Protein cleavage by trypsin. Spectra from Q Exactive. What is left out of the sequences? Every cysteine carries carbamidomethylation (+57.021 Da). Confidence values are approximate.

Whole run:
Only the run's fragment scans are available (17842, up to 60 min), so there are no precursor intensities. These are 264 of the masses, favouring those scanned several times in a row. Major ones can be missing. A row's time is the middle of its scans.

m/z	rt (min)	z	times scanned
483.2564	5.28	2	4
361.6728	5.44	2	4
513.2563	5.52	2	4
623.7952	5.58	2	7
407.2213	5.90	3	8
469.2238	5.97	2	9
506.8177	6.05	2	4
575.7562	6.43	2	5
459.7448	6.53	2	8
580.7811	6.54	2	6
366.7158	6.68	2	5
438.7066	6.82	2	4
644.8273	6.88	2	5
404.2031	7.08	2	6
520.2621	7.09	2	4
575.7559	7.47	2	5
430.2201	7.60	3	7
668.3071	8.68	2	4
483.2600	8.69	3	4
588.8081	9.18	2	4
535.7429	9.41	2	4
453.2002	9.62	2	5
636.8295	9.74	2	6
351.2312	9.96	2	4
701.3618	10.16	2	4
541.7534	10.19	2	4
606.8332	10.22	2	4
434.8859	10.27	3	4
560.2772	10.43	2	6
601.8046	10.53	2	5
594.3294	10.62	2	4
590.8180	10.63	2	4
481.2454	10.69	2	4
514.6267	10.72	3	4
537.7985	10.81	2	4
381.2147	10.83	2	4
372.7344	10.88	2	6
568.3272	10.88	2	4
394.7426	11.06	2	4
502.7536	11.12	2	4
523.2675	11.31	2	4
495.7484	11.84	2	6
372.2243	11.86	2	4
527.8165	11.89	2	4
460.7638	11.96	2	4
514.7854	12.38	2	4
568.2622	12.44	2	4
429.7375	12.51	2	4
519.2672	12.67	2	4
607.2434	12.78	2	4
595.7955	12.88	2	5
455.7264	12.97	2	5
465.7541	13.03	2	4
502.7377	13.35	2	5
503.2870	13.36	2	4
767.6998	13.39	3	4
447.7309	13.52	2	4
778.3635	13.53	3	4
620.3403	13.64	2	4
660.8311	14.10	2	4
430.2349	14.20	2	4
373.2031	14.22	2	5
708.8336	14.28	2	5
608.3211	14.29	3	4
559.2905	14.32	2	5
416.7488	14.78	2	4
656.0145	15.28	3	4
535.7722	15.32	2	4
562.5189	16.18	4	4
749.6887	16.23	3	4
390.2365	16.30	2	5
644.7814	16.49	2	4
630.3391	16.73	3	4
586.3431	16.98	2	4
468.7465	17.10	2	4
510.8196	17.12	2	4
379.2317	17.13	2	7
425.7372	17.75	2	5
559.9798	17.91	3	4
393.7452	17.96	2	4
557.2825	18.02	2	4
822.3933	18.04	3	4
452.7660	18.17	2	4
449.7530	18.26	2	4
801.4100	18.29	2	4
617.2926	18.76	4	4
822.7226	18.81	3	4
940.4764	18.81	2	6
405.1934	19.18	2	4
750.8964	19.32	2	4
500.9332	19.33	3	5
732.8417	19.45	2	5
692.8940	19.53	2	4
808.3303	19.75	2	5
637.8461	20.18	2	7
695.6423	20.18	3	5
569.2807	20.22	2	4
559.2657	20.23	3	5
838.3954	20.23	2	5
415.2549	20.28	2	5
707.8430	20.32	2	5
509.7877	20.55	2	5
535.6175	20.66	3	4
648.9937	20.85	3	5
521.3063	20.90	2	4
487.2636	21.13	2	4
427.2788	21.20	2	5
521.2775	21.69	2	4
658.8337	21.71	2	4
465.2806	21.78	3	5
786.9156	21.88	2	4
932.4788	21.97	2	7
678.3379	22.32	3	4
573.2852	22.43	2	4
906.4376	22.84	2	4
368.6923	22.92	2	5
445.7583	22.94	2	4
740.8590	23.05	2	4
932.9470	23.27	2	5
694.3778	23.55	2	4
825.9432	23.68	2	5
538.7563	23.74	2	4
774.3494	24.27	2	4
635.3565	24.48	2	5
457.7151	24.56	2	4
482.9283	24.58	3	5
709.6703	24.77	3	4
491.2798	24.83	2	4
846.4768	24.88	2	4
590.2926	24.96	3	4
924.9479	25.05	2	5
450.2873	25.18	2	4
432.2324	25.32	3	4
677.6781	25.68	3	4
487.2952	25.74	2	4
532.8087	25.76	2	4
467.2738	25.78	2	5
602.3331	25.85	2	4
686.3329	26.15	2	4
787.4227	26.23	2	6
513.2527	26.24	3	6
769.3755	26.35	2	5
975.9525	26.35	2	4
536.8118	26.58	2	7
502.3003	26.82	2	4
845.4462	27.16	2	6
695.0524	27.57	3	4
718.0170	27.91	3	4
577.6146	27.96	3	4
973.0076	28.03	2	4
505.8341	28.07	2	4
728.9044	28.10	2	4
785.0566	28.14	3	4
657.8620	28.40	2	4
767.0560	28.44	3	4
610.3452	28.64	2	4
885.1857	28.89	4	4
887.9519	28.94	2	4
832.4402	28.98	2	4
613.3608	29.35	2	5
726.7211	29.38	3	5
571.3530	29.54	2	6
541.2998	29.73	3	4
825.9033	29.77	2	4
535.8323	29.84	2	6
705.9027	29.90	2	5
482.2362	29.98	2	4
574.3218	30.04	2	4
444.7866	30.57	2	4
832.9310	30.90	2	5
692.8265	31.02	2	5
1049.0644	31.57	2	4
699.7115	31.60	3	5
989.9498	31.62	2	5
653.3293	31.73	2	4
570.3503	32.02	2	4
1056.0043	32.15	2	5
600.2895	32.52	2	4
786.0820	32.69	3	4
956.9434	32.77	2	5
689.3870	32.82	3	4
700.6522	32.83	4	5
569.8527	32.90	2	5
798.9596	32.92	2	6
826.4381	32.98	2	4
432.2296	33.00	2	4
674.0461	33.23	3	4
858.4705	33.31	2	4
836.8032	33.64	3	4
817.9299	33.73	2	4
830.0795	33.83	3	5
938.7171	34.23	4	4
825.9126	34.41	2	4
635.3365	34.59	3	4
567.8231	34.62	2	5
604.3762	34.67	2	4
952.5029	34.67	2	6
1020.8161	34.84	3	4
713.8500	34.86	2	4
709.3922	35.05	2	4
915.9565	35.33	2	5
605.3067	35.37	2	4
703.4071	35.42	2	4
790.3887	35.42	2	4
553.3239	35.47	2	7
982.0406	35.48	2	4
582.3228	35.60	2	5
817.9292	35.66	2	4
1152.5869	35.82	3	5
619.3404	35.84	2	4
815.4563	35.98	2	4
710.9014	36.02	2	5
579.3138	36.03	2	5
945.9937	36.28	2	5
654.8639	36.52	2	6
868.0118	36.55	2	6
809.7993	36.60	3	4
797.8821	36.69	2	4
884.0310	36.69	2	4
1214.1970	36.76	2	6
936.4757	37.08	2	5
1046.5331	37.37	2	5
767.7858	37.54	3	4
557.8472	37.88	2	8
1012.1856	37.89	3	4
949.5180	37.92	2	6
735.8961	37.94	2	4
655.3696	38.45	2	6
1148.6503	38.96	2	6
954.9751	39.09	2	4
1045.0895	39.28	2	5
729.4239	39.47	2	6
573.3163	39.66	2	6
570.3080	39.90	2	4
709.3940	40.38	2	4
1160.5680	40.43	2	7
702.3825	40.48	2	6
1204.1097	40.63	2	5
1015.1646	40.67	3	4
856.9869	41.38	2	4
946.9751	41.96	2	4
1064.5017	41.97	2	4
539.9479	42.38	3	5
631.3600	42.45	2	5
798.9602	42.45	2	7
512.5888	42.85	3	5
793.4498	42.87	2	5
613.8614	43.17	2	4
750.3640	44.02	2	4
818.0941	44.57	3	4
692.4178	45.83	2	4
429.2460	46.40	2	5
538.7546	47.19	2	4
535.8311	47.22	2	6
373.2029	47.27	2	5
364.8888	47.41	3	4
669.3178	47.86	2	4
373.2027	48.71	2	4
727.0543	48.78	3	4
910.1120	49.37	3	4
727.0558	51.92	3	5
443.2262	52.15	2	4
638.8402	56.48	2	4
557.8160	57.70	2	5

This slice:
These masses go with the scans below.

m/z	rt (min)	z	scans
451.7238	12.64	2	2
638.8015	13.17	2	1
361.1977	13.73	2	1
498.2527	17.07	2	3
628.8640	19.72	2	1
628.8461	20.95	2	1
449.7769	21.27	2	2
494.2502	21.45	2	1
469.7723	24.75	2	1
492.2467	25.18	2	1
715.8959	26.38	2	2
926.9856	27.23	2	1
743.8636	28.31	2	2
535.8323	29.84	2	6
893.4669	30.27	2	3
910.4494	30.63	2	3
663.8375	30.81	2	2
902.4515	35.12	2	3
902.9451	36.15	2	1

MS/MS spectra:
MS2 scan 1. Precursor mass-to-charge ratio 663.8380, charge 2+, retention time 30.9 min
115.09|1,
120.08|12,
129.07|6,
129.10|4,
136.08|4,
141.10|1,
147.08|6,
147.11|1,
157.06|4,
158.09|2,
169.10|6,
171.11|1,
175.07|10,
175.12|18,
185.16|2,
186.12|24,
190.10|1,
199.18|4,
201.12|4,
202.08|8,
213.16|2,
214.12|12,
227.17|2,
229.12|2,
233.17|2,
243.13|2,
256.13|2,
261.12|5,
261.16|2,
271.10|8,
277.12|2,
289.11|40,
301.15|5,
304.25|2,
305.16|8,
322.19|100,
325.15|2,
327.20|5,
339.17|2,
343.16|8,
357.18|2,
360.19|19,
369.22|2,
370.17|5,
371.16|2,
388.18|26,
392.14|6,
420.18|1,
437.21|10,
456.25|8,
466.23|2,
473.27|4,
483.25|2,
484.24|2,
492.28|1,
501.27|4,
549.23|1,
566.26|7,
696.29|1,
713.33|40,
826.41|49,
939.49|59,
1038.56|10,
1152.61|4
Proposed sequence: SSNVLLFEDFR
How sure: 0.99
Ion assignments: 322.19 y2, 939.49 y7, 826.41 y6, 289.11 b3, 713.33 y5, 388.18 b4, 186.12 NV-CO internal, 360.19 a4, 175.12 y1, 214.12 NV internal, 120.08 imm(F), 175.07 b2, 437.21 y3, 1038.56 y8, 271.10 b3-H2O, 202.08 SN internal, 305.16 y2-NH3, 566.26 y4, 392.14 FED internal, 147.08 a2, 301.15 SNV internal, 261.12 a3, 370.17 b4-H2O, 327.20 NVL internal, 501.27 b5, 157.06 b2-H2O, 1152.61 y9, 199.18 LL-CO internal, 473.27 a5, 158.09 y1-NH3, 233.17 LF-CO internal, 484.24 b5-NH3, 213.16 VL internal, 261.16 LF internal, 277.12 FE internal, 227.17 LL internal, 371.16 b4-NH3, 185.16 VL-CO internal, 549.23 y4-NH3, 696.29 y5-NH3, 420.18 y3-NH3

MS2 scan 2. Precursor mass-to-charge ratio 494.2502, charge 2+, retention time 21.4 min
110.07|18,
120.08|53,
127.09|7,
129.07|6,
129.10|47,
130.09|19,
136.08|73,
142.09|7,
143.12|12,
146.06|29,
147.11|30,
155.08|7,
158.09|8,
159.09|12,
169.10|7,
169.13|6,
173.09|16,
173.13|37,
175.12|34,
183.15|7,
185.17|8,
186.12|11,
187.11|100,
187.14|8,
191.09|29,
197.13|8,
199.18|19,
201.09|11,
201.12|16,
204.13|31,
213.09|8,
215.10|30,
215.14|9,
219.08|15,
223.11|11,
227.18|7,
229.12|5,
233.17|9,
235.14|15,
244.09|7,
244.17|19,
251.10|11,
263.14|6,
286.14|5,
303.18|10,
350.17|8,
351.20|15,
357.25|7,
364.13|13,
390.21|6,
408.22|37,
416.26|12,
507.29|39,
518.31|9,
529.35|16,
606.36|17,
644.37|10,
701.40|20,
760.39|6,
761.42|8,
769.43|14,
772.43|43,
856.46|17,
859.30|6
Proposed sequence: MSYVVGFGK
How sure: 0.99
Ion assignments: 187.11 y2-NH3, 136.08 imm(Y), 120.08 imm(F), 129.10 y1-H2O, 507.29 y5, 408.22 y4, 204.13 y2, 147.11 y1, 191.09 a2, 130.09 y1-NH3, 606.36 y6, 856.46 y8, 219.08 b2, 235.14 YV-CO internal, 351.20 y3, 769.43 y7, 364.13 b3-H2O, 186.12 y2-H2O, 251.10 SY internal, 223.11 SY-CO internal, 350.17 SYV internal, 263.14 YV internal, 390.21 y4-H2O

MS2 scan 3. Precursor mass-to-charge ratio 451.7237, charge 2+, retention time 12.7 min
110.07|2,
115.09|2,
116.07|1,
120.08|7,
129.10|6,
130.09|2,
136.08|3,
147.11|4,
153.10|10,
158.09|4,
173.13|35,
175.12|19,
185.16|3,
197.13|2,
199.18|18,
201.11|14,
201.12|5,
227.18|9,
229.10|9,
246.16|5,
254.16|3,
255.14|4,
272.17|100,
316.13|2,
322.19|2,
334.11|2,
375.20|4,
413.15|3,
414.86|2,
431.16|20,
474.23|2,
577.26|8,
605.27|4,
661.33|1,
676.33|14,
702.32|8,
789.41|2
Proposed sequence: SLPMSDPR
How sure: 0.98
Ion assignments: 272.17 y2, 173.13 a2, 431.16 PMSD internal, 175.12 y1, 201.11 PM-CO internal, 229.10 PM internal, 702.32 y6, 201.12 b2, 255.14 y2-NH3, 158.09 y1-NH3, 605.27 y5, 254.16 y2-H2O, 474.23 y4, 316.13 PMS internal, 334.11 MSD internal

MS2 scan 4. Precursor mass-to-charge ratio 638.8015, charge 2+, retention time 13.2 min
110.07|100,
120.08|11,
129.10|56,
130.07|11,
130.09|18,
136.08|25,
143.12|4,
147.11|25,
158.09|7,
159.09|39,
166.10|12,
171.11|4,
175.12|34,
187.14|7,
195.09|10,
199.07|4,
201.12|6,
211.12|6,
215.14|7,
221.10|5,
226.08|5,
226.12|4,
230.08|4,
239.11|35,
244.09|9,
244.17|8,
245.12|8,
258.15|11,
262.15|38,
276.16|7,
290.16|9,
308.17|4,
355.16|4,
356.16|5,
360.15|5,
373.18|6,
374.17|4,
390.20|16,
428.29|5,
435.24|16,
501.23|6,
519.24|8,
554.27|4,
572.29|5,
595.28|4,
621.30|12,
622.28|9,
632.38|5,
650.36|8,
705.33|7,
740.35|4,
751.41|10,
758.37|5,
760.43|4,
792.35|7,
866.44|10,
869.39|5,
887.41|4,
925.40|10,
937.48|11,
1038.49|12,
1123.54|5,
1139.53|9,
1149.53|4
Proposed sequence: ENEKEKENEK
How sure: 0.80
Ion assignments: 129.10 y1-H2O, 147.11 y1, 130.09 y1-NH3, 390.20 y3, 258.15 y2-H2O, 244.09 b2, 519.24 y4, 276.16 y2, 373.18 y3-NH3, 501.23 b4, 869.39 b7-H2O, 226.08 b2-H2O, 758.37 b6, 887.41 b7, 740.35 b6-H2O

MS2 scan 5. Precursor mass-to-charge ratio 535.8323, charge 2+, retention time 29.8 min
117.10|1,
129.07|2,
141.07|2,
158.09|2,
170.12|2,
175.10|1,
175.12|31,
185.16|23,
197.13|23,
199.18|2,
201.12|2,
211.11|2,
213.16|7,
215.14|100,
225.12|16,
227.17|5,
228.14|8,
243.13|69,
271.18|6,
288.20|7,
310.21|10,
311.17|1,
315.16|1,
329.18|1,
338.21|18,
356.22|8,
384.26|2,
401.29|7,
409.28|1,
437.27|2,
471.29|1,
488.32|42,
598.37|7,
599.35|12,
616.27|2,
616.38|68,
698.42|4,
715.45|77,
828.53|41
Proposed sequence: unknown

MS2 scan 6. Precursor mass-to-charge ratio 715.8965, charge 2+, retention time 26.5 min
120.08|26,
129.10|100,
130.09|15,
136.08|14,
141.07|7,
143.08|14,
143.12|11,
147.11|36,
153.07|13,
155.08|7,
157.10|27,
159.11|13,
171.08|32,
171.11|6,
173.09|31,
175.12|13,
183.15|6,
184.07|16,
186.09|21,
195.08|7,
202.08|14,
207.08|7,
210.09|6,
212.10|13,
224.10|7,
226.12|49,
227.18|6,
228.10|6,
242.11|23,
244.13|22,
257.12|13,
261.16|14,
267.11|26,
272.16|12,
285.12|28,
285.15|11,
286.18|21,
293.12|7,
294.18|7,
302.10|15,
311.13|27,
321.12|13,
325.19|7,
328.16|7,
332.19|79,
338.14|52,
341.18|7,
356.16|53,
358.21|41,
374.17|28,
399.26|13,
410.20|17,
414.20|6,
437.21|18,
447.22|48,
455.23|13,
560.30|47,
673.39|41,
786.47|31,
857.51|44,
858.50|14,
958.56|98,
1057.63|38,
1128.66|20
Proposed sequence: none found

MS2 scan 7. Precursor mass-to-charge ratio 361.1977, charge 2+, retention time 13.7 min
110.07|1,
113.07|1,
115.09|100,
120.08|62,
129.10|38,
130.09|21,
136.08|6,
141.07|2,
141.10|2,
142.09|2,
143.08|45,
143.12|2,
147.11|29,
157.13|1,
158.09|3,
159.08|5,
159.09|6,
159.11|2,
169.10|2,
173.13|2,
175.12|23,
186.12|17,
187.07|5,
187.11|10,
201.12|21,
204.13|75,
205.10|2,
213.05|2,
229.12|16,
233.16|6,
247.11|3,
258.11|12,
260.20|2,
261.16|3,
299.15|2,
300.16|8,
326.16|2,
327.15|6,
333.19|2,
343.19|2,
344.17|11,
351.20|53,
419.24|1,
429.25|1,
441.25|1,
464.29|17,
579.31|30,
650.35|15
Proposed sequence: AADLFGK
How sure: 0.99
Ion assignments: 115.09 a2, 204.13 y2, 120.08 imm(F), 351.20 y3, 143.08 b2, 129.10 y1-H2O, 579.31 y5, 147.11 y1, 130.09 y1-NH3, 201.12 DL-CO internal, 464.29 y4, 186.12 y2-H2O, 229.12 DL internal, 650.35 y6, 258.11 b3, 187.11 y2-NH3, 300.16 ADL internal, 233.16 LF-CO internal, 159.08 AD-CO internal, 187.07 AD internal, 261.16 LF internal, 205.10 FG internal, 333.19 y3-H2O

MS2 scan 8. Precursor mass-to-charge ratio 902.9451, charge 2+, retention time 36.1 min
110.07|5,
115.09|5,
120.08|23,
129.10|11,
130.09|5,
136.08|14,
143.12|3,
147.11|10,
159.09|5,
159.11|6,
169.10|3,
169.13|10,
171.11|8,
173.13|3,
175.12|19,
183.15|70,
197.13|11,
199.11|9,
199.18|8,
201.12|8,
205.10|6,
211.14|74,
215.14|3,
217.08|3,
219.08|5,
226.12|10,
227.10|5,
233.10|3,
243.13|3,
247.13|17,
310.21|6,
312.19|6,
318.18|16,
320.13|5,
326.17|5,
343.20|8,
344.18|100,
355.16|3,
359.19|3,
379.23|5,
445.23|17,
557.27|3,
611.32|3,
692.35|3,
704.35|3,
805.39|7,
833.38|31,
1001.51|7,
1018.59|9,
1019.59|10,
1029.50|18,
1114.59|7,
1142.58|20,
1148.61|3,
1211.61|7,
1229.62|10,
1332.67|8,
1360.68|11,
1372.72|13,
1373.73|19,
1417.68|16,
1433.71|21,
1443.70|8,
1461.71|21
Proposed sequence: GIDRDFEPVLSMTPLN[+0.9840]
How sure: 0.98
Ion assignments: 344.18 y3, 833.38 b7, 120.08 imm(F), 1461.71 b13, 1433.71 a13, 1142.58 b10, 1029.50 b9, 445.23 y4, 247.13 y2, 1360.68 b12, 1229.62 b11, 1443.70 b13-H2O, 1332.67 a12, 171.11 b2, 1001.51 a9, 1211.61 b11-H2O, 805.39 a7, 1114.59 a10, 312.19 TPL internal, 310.21 PVL internal, 326.17 y3-H2O, 320.13 SMT internal, 143.12 a2, 704.35 b6, 557.27 b5

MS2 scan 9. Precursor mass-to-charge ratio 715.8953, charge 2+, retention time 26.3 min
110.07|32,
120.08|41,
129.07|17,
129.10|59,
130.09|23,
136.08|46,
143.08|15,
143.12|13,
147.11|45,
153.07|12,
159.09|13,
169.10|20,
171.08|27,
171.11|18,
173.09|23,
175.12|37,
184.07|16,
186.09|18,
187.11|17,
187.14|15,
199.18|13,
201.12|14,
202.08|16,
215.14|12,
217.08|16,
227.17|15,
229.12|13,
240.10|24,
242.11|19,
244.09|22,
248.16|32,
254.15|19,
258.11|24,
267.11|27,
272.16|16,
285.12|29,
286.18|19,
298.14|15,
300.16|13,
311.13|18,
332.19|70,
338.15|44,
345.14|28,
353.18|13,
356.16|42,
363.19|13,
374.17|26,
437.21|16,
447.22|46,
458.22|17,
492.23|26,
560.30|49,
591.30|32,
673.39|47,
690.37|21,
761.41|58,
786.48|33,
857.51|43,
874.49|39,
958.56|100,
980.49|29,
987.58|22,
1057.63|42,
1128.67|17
Proposed sequence: not identified

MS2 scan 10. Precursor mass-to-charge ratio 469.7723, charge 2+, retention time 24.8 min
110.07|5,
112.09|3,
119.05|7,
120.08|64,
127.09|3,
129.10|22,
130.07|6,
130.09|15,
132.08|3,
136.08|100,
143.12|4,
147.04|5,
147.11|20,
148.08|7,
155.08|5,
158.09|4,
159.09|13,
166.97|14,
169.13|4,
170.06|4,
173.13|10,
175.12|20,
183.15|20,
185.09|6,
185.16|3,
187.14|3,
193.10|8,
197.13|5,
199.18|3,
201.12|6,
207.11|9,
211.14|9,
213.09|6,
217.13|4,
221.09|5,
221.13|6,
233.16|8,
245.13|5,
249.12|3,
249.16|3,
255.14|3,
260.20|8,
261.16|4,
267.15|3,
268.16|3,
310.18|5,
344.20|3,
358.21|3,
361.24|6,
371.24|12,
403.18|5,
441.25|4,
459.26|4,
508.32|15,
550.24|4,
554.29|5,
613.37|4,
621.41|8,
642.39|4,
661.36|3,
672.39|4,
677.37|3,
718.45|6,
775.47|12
Proposed sequence: YGPIFTLK
How sure: 0.99
Ion assignments: 136.08 imm(Y), 120.08 imm(F), 129.10 y1-H2O, 147.11 y1, 183.15 PI-CO internal, 508.32 y4, 130.09 y1-NH3, 775.47 y7, 211.14 PI internal, 193.10 a2, 233.16 IF-CO internal, 621.41 y5, 260.20 y2, 718.45 y6, 221.13 FT-CO internal, 361.24 y3, 155.08 GP internal, 221.09 b2, 459.26 PIFT internal, 261.16 IF internal, 127.09 GP-CO internal, 358.21 PIF internal, 249.12 FT internal

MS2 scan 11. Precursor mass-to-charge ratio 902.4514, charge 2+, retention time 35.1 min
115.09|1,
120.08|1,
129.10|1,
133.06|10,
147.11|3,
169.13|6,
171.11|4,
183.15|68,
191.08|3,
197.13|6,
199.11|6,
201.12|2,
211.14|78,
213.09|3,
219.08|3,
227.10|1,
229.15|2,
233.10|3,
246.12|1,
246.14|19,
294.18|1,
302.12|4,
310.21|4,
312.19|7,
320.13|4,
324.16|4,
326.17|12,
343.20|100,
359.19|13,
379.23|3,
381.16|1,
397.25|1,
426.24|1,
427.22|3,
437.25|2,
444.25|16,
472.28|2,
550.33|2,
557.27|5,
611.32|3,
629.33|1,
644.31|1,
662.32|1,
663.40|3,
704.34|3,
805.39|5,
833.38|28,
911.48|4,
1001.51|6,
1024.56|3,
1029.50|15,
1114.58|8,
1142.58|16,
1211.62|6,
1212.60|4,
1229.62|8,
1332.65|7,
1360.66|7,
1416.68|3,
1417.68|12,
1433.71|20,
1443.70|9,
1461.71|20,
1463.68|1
Relative to scan 8, the neutral mass is about 0.99 Da lighter. Recurring here: that scan's b5, b6, b7, b9, b10, b11, b12 and b13. Shifted by that mass: that scan's y2 to 246.14, y3 to 343.20, y4 to 444.25.
Proposed sequence: GIDRDFEPVLSMTPLN
How sure: 0.99
Ion assignments: 343.20 y3, 211.14 PL internal, 183.15 PL-CO internal, 833.38 b7, 1433.71 a13, 1461.71 b13, 246.14 y2, 444.25 y4, 1142.58 b10, 1029.50 b9, 326.17 y3-NH3, 133.06 y1, 1443.70 b13-H2O, 1229.62 b11, 1114.58 a10, 312.19 TPL internal, 1360.66 b12, 197.13 PV internal, 169.13 PV-CO internal, 1001.51 a9, 199.11 TP internal, 1211.62 b11-H2O, 557.27 b5, 805.39 a7, 320.13 SMT internal, 310.21 PVL internal, 302.12 SMT-H2O internal, 1212.60 b11-NH3, 171.11 b2, 233.10 MT internal, 219.08 SM internal, 191.08 SM-CO internal, 427.22 y4-NH3, 704.34 b6, 201.12 LS internal, 294.18 TPL-H2O internal, 397.25 PVLS internal, 629.33 PVLSMT internal, 426.24 y4-H2O, 662.32 y6, 227.10 EP internal, 644.31 y6-H2O, 120.08 imm(F)

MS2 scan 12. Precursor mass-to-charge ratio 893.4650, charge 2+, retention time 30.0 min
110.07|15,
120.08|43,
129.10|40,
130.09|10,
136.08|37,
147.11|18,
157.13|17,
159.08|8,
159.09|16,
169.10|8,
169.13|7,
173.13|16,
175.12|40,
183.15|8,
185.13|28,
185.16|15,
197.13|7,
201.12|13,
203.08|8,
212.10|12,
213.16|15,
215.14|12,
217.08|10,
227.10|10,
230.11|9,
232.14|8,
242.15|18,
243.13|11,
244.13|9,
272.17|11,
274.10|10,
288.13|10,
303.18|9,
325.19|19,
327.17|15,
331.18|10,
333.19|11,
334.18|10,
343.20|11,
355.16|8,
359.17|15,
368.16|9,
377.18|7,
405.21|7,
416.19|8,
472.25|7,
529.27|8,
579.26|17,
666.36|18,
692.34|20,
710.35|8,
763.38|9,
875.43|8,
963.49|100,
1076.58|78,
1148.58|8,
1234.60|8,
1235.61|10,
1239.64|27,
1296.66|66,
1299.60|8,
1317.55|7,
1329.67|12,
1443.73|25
Proposed sequence: IAGTFGYLAPEYAVTGR
How sure: 0.50
Competing matches: LAGTFGYLAPEYAVTGR (0.50)
Mass alone cannot separate the I and L versions.
Ion assignments for the first candidate: 963.49 y9, 1076.58 y10, 1296.66 y12, 120.08 imm(F), 175.12 y1, 136.08 imm(Y), 185.13 b2, 1239.64 y11, 1443.73 y13, 692.34 b7-H2O, 325.19 b4-H2O, 242.15 b3, 666.36 y6, 157.13 a2, 173.13 VT-CO internal, 201.12 VT internal, 212.10 AGT-H2O internal, 333.19 y3, 343.20 b4, 227.10 PE internal, 334.18 GYL internal, 230.11 AGT internal, 710.35 b7, 169.10 AP internal, 232.14 y2, 875.43 y8-NH3, 159.08 GT internal, 529.27 b6-H2O, 405.21 GYLA internal, 472.25 b5-H2O, 377.18 AGTF internal

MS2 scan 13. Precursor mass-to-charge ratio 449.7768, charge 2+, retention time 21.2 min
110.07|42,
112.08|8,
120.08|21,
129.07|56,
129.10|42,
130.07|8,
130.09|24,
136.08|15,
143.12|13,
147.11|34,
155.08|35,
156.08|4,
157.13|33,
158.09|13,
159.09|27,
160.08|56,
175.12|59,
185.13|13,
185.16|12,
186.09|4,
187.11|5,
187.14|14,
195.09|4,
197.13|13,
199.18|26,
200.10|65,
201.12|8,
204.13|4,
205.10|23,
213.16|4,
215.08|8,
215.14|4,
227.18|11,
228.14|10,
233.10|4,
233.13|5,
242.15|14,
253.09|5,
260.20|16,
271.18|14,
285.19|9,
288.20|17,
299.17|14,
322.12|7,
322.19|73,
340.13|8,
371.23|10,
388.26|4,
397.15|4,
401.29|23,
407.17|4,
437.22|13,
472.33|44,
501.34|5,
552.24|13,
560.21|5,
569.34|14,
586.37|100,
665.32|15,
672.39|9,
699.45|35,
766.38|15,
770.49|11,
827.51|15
Proposed sequence: AGALNALLR
How sure: 0.99
Ion assignments: 586.37 y5, 200.10 b3, 175.12 y1, 129.07 b2, 472.33 y4, 699.45 y6, 401.29 y3, 288.20 y2, 827.51 y8, 242.15 GAL internal, 569.34 y5-NH3, 299.17 ALN internal, 271.18 y2-NH3, 158.09 y1-NH3, 770.49 y7

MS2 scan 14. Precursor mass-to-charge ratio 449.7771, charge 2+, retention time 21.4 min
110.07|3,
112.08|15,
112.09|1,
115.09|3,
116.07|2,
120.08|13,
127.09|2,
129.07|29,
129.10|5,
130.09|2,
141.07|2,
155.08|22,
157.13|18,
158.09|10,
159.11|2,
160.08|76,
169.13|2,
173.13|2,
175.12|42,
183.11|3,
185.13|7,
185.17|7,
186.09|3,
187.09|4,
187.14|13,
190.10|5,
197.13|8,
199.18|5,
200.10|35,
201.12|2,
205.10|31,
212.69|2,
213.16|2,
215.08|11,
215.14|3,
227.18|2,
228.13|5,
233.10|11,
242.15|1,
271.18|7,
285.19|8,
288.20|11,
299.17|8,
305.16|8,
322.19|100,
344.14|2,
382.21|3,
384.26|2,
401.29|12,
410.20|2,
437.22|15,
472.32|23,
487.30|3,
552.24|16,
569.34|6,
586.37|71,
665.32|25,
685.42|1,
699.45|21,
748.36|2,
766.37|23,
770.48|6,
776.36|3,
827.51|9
Same precursor as scan 13 and at about the same time. The peaks in common include that scan's y1, y2, y3, y4, y5, y6, y7 and y8.
Proposed sequence: AGALNALLR
How sure: 0.99
Ion assignments: 586.37 y5, 175.12 y1, 200.10 b3, 129.07 b2, 472.32 y4, 699.45 y6, 401.29 y3, 288.20 y2, 158.09 y1-NH3, 827.51 y8, 299.17 ALN internal, 271.18 y2-NH3, 770.48 y7, 569.34 y5-NH3, 410.20 b5-NH3, 384.26 y3-NH3, 112.09 imm(R-NH3), 242.15 GAL internal

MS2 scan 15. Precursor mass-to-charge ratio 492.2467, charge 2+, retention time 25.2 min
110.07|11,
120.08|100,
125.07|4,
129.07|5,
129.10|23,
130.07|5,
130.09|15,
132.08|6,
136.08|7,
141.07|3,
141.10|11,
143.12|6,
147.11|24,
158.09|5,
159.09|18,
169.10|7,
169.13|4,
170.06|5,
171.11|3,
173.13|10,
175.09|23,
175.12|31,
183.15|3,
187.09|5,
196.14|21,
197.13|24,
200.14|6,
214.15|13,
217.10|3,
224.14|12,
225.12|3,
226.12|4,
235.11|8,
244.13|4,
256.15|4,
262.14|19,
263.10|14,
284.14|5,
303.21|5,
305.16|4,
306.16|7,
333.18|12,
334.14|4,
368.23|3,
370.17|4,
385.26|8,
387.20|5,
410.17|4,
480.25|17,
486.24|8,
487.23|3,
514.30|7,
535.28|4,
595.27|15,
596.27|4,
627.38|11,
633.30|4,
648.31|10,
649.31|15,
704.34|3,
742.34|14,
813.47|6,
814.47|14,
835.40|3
Proposed sequence: QLFDFADK
How sure: 0.99
Ion assignments: 120.08 imm(F), 147.11 y1, 129.10 y1-H2O, 262.14 y2, 480.25 y4, 595.27 y5, 130.09 y1-NH3, 742.34 y6, 214.15 a2, 333.18 y3, 224.14 b2-H2O, 486.24 b4-H2O, 410.17 FDF internal, 334.14 DFA internal, 244.13 y2-H2O, 633.30 b5-H2O, 225.12 b2-NH3, 704.34 b6-H2O
Another precursor seems to contribute: APWLEPLR, 2+, precursor 491.28. Ions: 169.10 b2, 175.12 y1, 385.26 y3, 514.30 y4, 627.38 y5, 813.47 y6

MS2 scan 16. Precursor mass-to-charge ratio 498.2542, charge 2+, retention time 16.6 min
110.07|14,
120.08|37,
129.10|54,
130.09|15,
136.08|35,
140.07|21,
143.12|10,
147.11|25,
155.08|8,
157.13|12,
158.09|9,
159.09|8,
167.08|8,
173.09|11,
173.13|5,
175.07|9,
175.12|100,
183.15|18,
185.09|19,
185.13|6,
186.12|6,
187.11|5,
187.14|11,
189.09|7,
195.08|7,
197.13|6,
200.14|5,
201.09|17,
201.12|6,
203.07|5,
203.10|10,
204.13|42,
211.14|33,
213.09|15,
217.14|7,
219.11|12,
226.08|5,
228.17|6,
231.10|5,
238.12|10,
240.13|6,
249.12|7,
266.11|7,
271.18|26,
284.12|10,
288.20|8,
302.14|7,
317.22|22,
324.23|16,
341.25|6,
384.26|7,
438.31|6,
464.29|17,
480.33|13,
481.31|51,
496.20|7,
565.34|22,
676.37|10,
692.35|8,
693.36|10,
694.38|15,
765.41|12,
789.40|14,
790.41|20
Proposed sequence: ETAETFLGK
How sure: 0.99
Ion assignments: 129.10 y1-H2O, 204.13 y2, 120.08 imm(F), 147.11 y1, 317.22 y3, 565.34 y5, 464.29 y4, 130.09 y1-NH3, 694.38 y6, 213.09 b2-H2O, 765.41 y7, 203.10 a2, 676.37 y6-H2O, 284.12 b3-H2O, 302.14 b3, 186.12 y2-H2O, 187.11 y2-NH3, 231.10 b2

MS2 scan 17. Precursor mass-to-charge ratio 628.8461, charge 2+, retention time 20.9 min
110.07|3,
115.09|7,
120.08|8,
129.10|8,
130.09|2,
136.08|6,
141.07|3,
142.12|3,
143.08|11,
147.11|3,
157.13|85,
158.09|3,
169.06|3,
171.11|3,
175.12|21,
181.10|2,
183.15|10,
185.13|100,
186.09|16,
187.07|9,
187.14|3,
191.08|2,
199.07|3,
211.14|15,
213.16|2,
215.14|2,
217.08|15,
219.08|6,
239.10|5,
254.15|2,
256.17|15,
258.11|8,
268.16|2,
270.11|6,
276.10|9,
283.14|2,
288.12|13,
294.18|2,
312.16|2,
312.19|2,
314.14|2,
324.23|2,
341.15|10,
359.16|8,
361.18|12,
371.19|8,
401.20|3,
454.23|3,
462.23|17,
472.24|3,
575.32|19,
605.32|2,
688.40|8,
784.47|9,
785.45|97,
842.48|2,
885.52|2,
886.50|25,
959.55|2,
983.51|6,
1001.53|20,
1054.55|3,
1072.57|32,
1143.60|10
Proposed sequence: LAADTPLLTGQ[+0.9840]R
How sure: 0.98
Ion assignments: 185.13 b2, 785.45 y7, 157.13 a2, 1072.57 y10, 886.50 y8, 175.12 y1, 1001.53 y9, 575.32 y5, 462.23 y4, 217.08 DT internal, 211.14 PL internal, 256.17 b3, 288.12 ADT internal, 361.18 y3, 143.08 AA internal, 1143.60 y11, 183.15 PL-CO internal, 187.07 AD internal, 371.19 b4, 688.40 y6, 359.16 AADT internal, 258.11 AAD internal, 115.09 AA-CO internal, 270.11 ADT-H2O internal, 983.51 y9-H2O, 401.20 LTGQ[+0.9840] internal, 1054.55 y10-H2O, 472.24 b5, 158.09 y1-NH3, 454.23 b5-H2O, 187.14 LT-CO internal, 199.07 DT-H2O internal, 324.23 PLL internal, 215.14 LT internal, 312.19 TPL internal, 294.18 TPL-H2O internal, 314.14 DTP internal

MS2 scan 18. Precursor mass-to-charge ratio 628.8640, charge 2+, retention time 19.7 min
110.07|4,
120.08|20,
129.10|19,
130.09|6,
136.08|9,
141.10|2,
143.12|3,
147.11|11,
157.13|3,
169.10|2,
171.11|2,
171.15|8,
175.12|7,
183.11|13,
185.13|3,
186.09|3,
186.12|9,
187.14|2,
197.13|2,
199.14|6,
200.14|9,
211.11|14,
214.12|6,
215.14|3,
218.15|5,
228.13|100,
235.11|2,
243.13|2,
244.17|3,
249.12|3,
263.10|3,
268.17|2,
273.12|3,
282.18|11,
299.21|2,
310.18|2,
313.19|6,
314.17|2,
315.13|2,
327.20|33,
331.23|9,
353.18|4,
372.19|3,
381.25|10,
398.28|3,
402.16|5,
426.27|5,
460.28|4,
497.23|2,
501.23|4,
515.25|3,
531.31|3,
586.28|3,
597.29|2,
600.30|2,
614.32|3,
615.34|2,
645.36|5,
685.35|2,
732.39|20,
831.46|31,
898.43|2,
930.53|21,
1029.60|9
Proposed sequence: LNVVVSNAELAK
How sure: 0.99
Ion assignments: 228.13 b2, 327.20 b3, 831.46 y8, 930.53 y9, 732.39 y7, 129.10 y1-H2O, 211.11 b2-NH3, 147.11 y1, 331.23 y3, 200.14 a2, 186.12 NV-CO internal, 1029.60 y10, 171.15 VV-CO internal, 313.19 NVV internal, 199.14 VV internal, 130.09 y1-NH3, 214.12 NV internal, 218.15 y2, 645.36 y6, 426.27 b4, 402.16 SNAE internal, 460.28 y4, 215.14 EL-CO internal, 531.31 y5, 157.13 LA-CO internal, 273.12 SNA internal, 185.13 LA internal, 398.28 a4, 186.09 NA internal, 372.19 VSNA internal, 243.13 EL internal, 310.18 b3-NH3, 299.21 a3, 315.13 NAE internal, 314.17 AEL internal

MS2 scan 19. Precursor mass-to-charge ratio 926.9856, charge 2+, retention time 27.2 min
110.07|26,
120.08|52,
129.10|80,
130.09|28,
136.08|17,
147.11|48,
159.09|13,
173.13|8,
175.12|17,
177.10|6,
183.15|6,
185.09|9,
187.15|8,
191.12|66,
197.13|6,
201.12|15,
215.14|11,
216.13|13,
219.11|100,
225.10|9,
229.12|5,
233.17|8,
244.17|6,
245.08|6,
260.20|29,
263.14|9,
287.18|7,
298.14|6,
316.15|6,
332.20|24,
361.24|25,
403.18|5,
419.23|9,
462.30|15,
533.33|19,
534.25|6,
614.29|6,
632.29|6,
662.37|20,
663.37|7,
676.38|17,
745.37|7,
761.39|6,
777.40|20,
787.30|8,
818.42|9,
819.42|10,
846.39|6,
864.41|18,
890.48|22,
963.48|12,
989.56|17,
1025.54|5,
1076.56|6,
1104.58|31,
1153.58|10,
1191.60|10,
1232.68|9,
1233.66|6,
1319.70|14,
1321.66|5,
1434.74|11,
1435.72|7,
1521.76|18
Proposed sequence: AFLSDSKDVLDEATTLK
How sure: 0.90
Ion assignments: 219.11 b2, 129.10 y1-H2O, 191.12 a2, 120.08 imm(F), 147.11 y1, 1104.58 y10, 260.20 y2, 130.09 y1-NH3, 361.24 y3, 332.20 b3, 890.48 y8, 662.37 y6, 777.40 y7, 533.33 y5, 1521.76 y14, 864.41 b8, 989.56 y9, 462.30 y4, 201.12 LS internal, 1319.70 y12, 216.13 SK internal, 963.48 b9, 1434.74 y13, 215.14 TL internal, 1191.60 b11, 419.23 b4, 1232.68 y11, 187.15 TL-CO internal, 173.13 LS-CO internal, 1076.56 b10, 298.14 LSD-H2O internal, 846.39 b8-H2O, 316.15 LSD internal, 245.08 DE internal, 197.13 TL-H2O internal, 761.39 y14 2+, 534.25 b5, 229.12 LD internal, 403.18 LSDS internal

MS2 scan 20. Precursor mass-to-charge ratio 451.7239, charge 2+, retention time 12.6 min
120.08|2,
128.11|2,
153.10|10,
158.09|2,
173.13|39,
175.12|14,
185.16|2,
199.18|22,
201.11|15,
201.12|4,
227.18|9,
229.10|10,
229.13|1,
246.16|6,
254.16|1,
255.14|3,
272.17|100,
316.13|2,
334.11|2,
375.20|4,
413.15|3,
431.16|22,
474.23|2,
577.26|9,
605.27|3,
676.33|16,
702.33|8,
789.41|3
The same precursor as scan 3 and at about the same time. Shared peaks include scan 3's b2, y1, y2, y4, y5 and y6.
Proposed sequence: SLPMSDPR
How sure: 0.99
Ion assignments: 272.17 y2, 173.13 a2, 431.16 PMSD internal, 201.11 PM-CO internal, 175.12 y1, 229.10 PM internal, 702.33 y6, 201.12 b2, 605.27 y5, 255.14 y2-NH3, 474.23 y4, 316.13 PMS internal, 158.09 y1-NH3, 334.11 MSD internal, 254.16 y2-H2O

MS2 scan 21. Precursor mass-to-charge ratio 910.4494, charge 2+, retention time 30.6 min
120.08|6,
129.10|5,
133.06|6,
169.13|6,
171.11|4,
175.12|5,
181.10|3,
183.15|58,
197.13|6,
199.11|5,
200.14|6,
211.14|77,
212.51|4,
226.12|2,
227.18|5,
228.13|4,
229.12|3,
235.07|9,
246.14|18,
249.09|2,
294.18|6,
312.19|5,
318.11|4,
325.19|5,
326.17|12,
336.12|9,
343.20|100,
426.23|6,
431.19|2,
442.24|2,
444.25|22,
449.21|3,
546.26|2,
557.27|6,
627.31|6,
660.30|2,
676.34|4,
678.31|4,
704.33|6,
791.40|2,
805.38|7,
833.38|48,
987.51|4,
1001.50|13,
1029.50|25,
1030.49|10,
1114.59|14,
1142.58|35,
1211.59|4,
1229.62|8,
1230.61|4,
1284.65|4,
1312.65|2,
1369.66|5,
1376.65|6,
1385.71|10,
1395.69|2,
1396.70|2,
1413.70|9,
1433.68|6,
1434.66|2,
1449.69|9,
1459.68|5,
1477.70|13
Relative to scan 11, this peptide measures about 16.00 Da heavier. Shared peaks include scan 11's b7, b9, b10, b11, y1, y2, y3 and y4. Moved by the same mass: scan 11's b12 to 1376.65, b13 to 1477.70, y6 to 678.31.
Proposed sequence: GIDRDFEPVLSM[+15.9949]TPLN
How sure: 0.99
Ion assignments: 343.20 y3, 211.14 PL internal, 183.15 PL-CO internal, 833.38 b7, 1142.58 b10, 1029.50 b9, 444.25 y4, 246.14 y2, 1114.59 a10, 1477.70 b13, 1001.50 a9, 326.17 y3-NH3, 235.07 SM[+15.9949] internal, 1413.70 b13-CH4SO, 336.12 SM[+15.9949]T internal, 1229.62 b11, 805.38 a7, 557.27 b5, 133.06 y1, 197.13 PV internal, 426.23 y4-H2O, 294.18 TPL-H2O internal, 1376.65 b12, 704.33 b6, 120.08 imm(F), 169.13 PV-CO internal, 199.11 TP internal, 312.19 TPL internal, 325.19 y3-H2O, 1459.68 b13-H2O, 171.11 b2, 676.34 a6, 228.13 y2-H2O, 987.51 y9, 678.31 y6, 1211.59 b11-H2O, 318.11 SM[+15.9949]T-H2O internal, 229.12 y2-NH3, 181.10 TP-H2O internal, 449.21 LSM[+15.9949]T internal, 660.30 y6-H2O, 442.24 b4, 791.40 y7, 1312.65 b12-CH4SO, 249.09 M[+15.9949]T internal

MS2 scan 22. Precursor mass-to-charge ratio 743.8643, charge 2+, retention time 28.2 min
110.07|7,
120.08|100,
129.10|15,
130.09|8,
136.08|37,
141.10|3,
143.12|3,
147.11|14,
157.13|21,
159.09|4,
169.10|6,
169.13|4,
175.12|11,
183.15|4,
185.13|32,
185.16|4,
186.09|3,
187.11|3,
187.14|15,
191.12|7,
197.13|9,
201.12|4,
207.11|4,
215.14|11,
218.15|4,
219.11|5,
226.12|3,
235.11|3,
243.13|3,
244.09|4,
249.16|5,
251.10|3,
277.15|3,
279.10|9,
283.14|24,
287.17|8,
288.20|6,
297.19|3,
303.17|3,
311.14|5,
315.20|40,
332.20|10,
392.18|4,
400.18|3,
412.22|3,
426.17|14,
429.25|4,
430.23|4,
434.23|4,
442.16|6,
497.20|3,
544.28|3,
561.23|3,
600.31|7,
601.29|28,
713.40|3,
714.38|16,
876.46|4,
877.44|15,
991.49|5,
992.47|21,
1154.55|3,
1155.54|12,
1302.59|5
Proposed sequence: LAFYDYIGN[+0.9840]NPAK
How sure: 0.55
Competing matches: LAFYDYIGNN[+0.9840]PAK (0.45)
The doubt is over which residue is modified.
Ion assignments for the first candidate: 120.08 imm(F), 315.20 y3, 136.08 imm(Y), 185.13 b2, 601.29 y6, 283.14 FY-CO internal, 992.47 y9, 157.13 a2, 714.38 y7, 877.44 y8, 129.10 y1-H2O, 147.11 y1, 426.17 FYD internal, 1155.54 y10, 332.20 b3, 279.10 YD internal, 130.09 y1-NH3, 191.12 AF-CO internal, 169.10 PA internal, 442.16 YDY internal, 311.14 FY internal, 219.11 AF internal, 1302.59 y11, 249.16 YI-CO internal, 218.15 y2, 429.25 y4, 201.12 y2-NH3, 392.18 DYI internal, 251.10 YD-CO internal, 277.15 YI internal, 497.20 AFYD internal, 544.28 y5, 297.19 y3-H2O, 400.18 IGN[+0.9840]N internal, 412.22 y4-NH3, 141.10 PA-CO internal

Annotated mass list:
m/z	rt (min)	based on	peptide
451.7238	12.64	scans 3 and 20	SLPMSDPR
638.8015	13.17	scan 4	ENEKEKENEK (uncertain)
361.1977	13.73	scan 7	AADLFGK
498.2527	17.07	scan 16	ETAETFLGK
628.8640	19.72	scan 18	LNVVVSNAELAK
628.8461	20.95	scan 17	LAADTPLLTGQ[+0.9840]R
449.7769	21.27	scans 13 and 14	AGALNALLR
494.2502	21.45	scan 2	MSYVVGFGK
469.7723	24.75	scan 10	YGPIFTLK
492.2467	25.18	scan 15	QLFDFADK
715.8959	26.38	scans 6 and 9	no label
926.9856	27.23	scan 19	AFLSDSKDVLDEATTLK
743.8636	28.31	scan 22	LAFYDYIGN[+0.9840]NPAK (site uncertain)
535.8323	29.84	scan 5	no label
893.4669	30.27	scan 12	IAGTFGYLAPEYAVTGR (I or L uncertain)
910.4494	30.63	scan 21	GIDRDFEPVLSM[+15.9949]TPLN
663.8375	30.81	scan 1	SSNVLLFEDFR
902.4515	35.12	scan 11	GIDRDFEPVLSMTPLN
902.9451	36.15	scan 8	GIDRDFEPVLSMTPLN[+0.9840]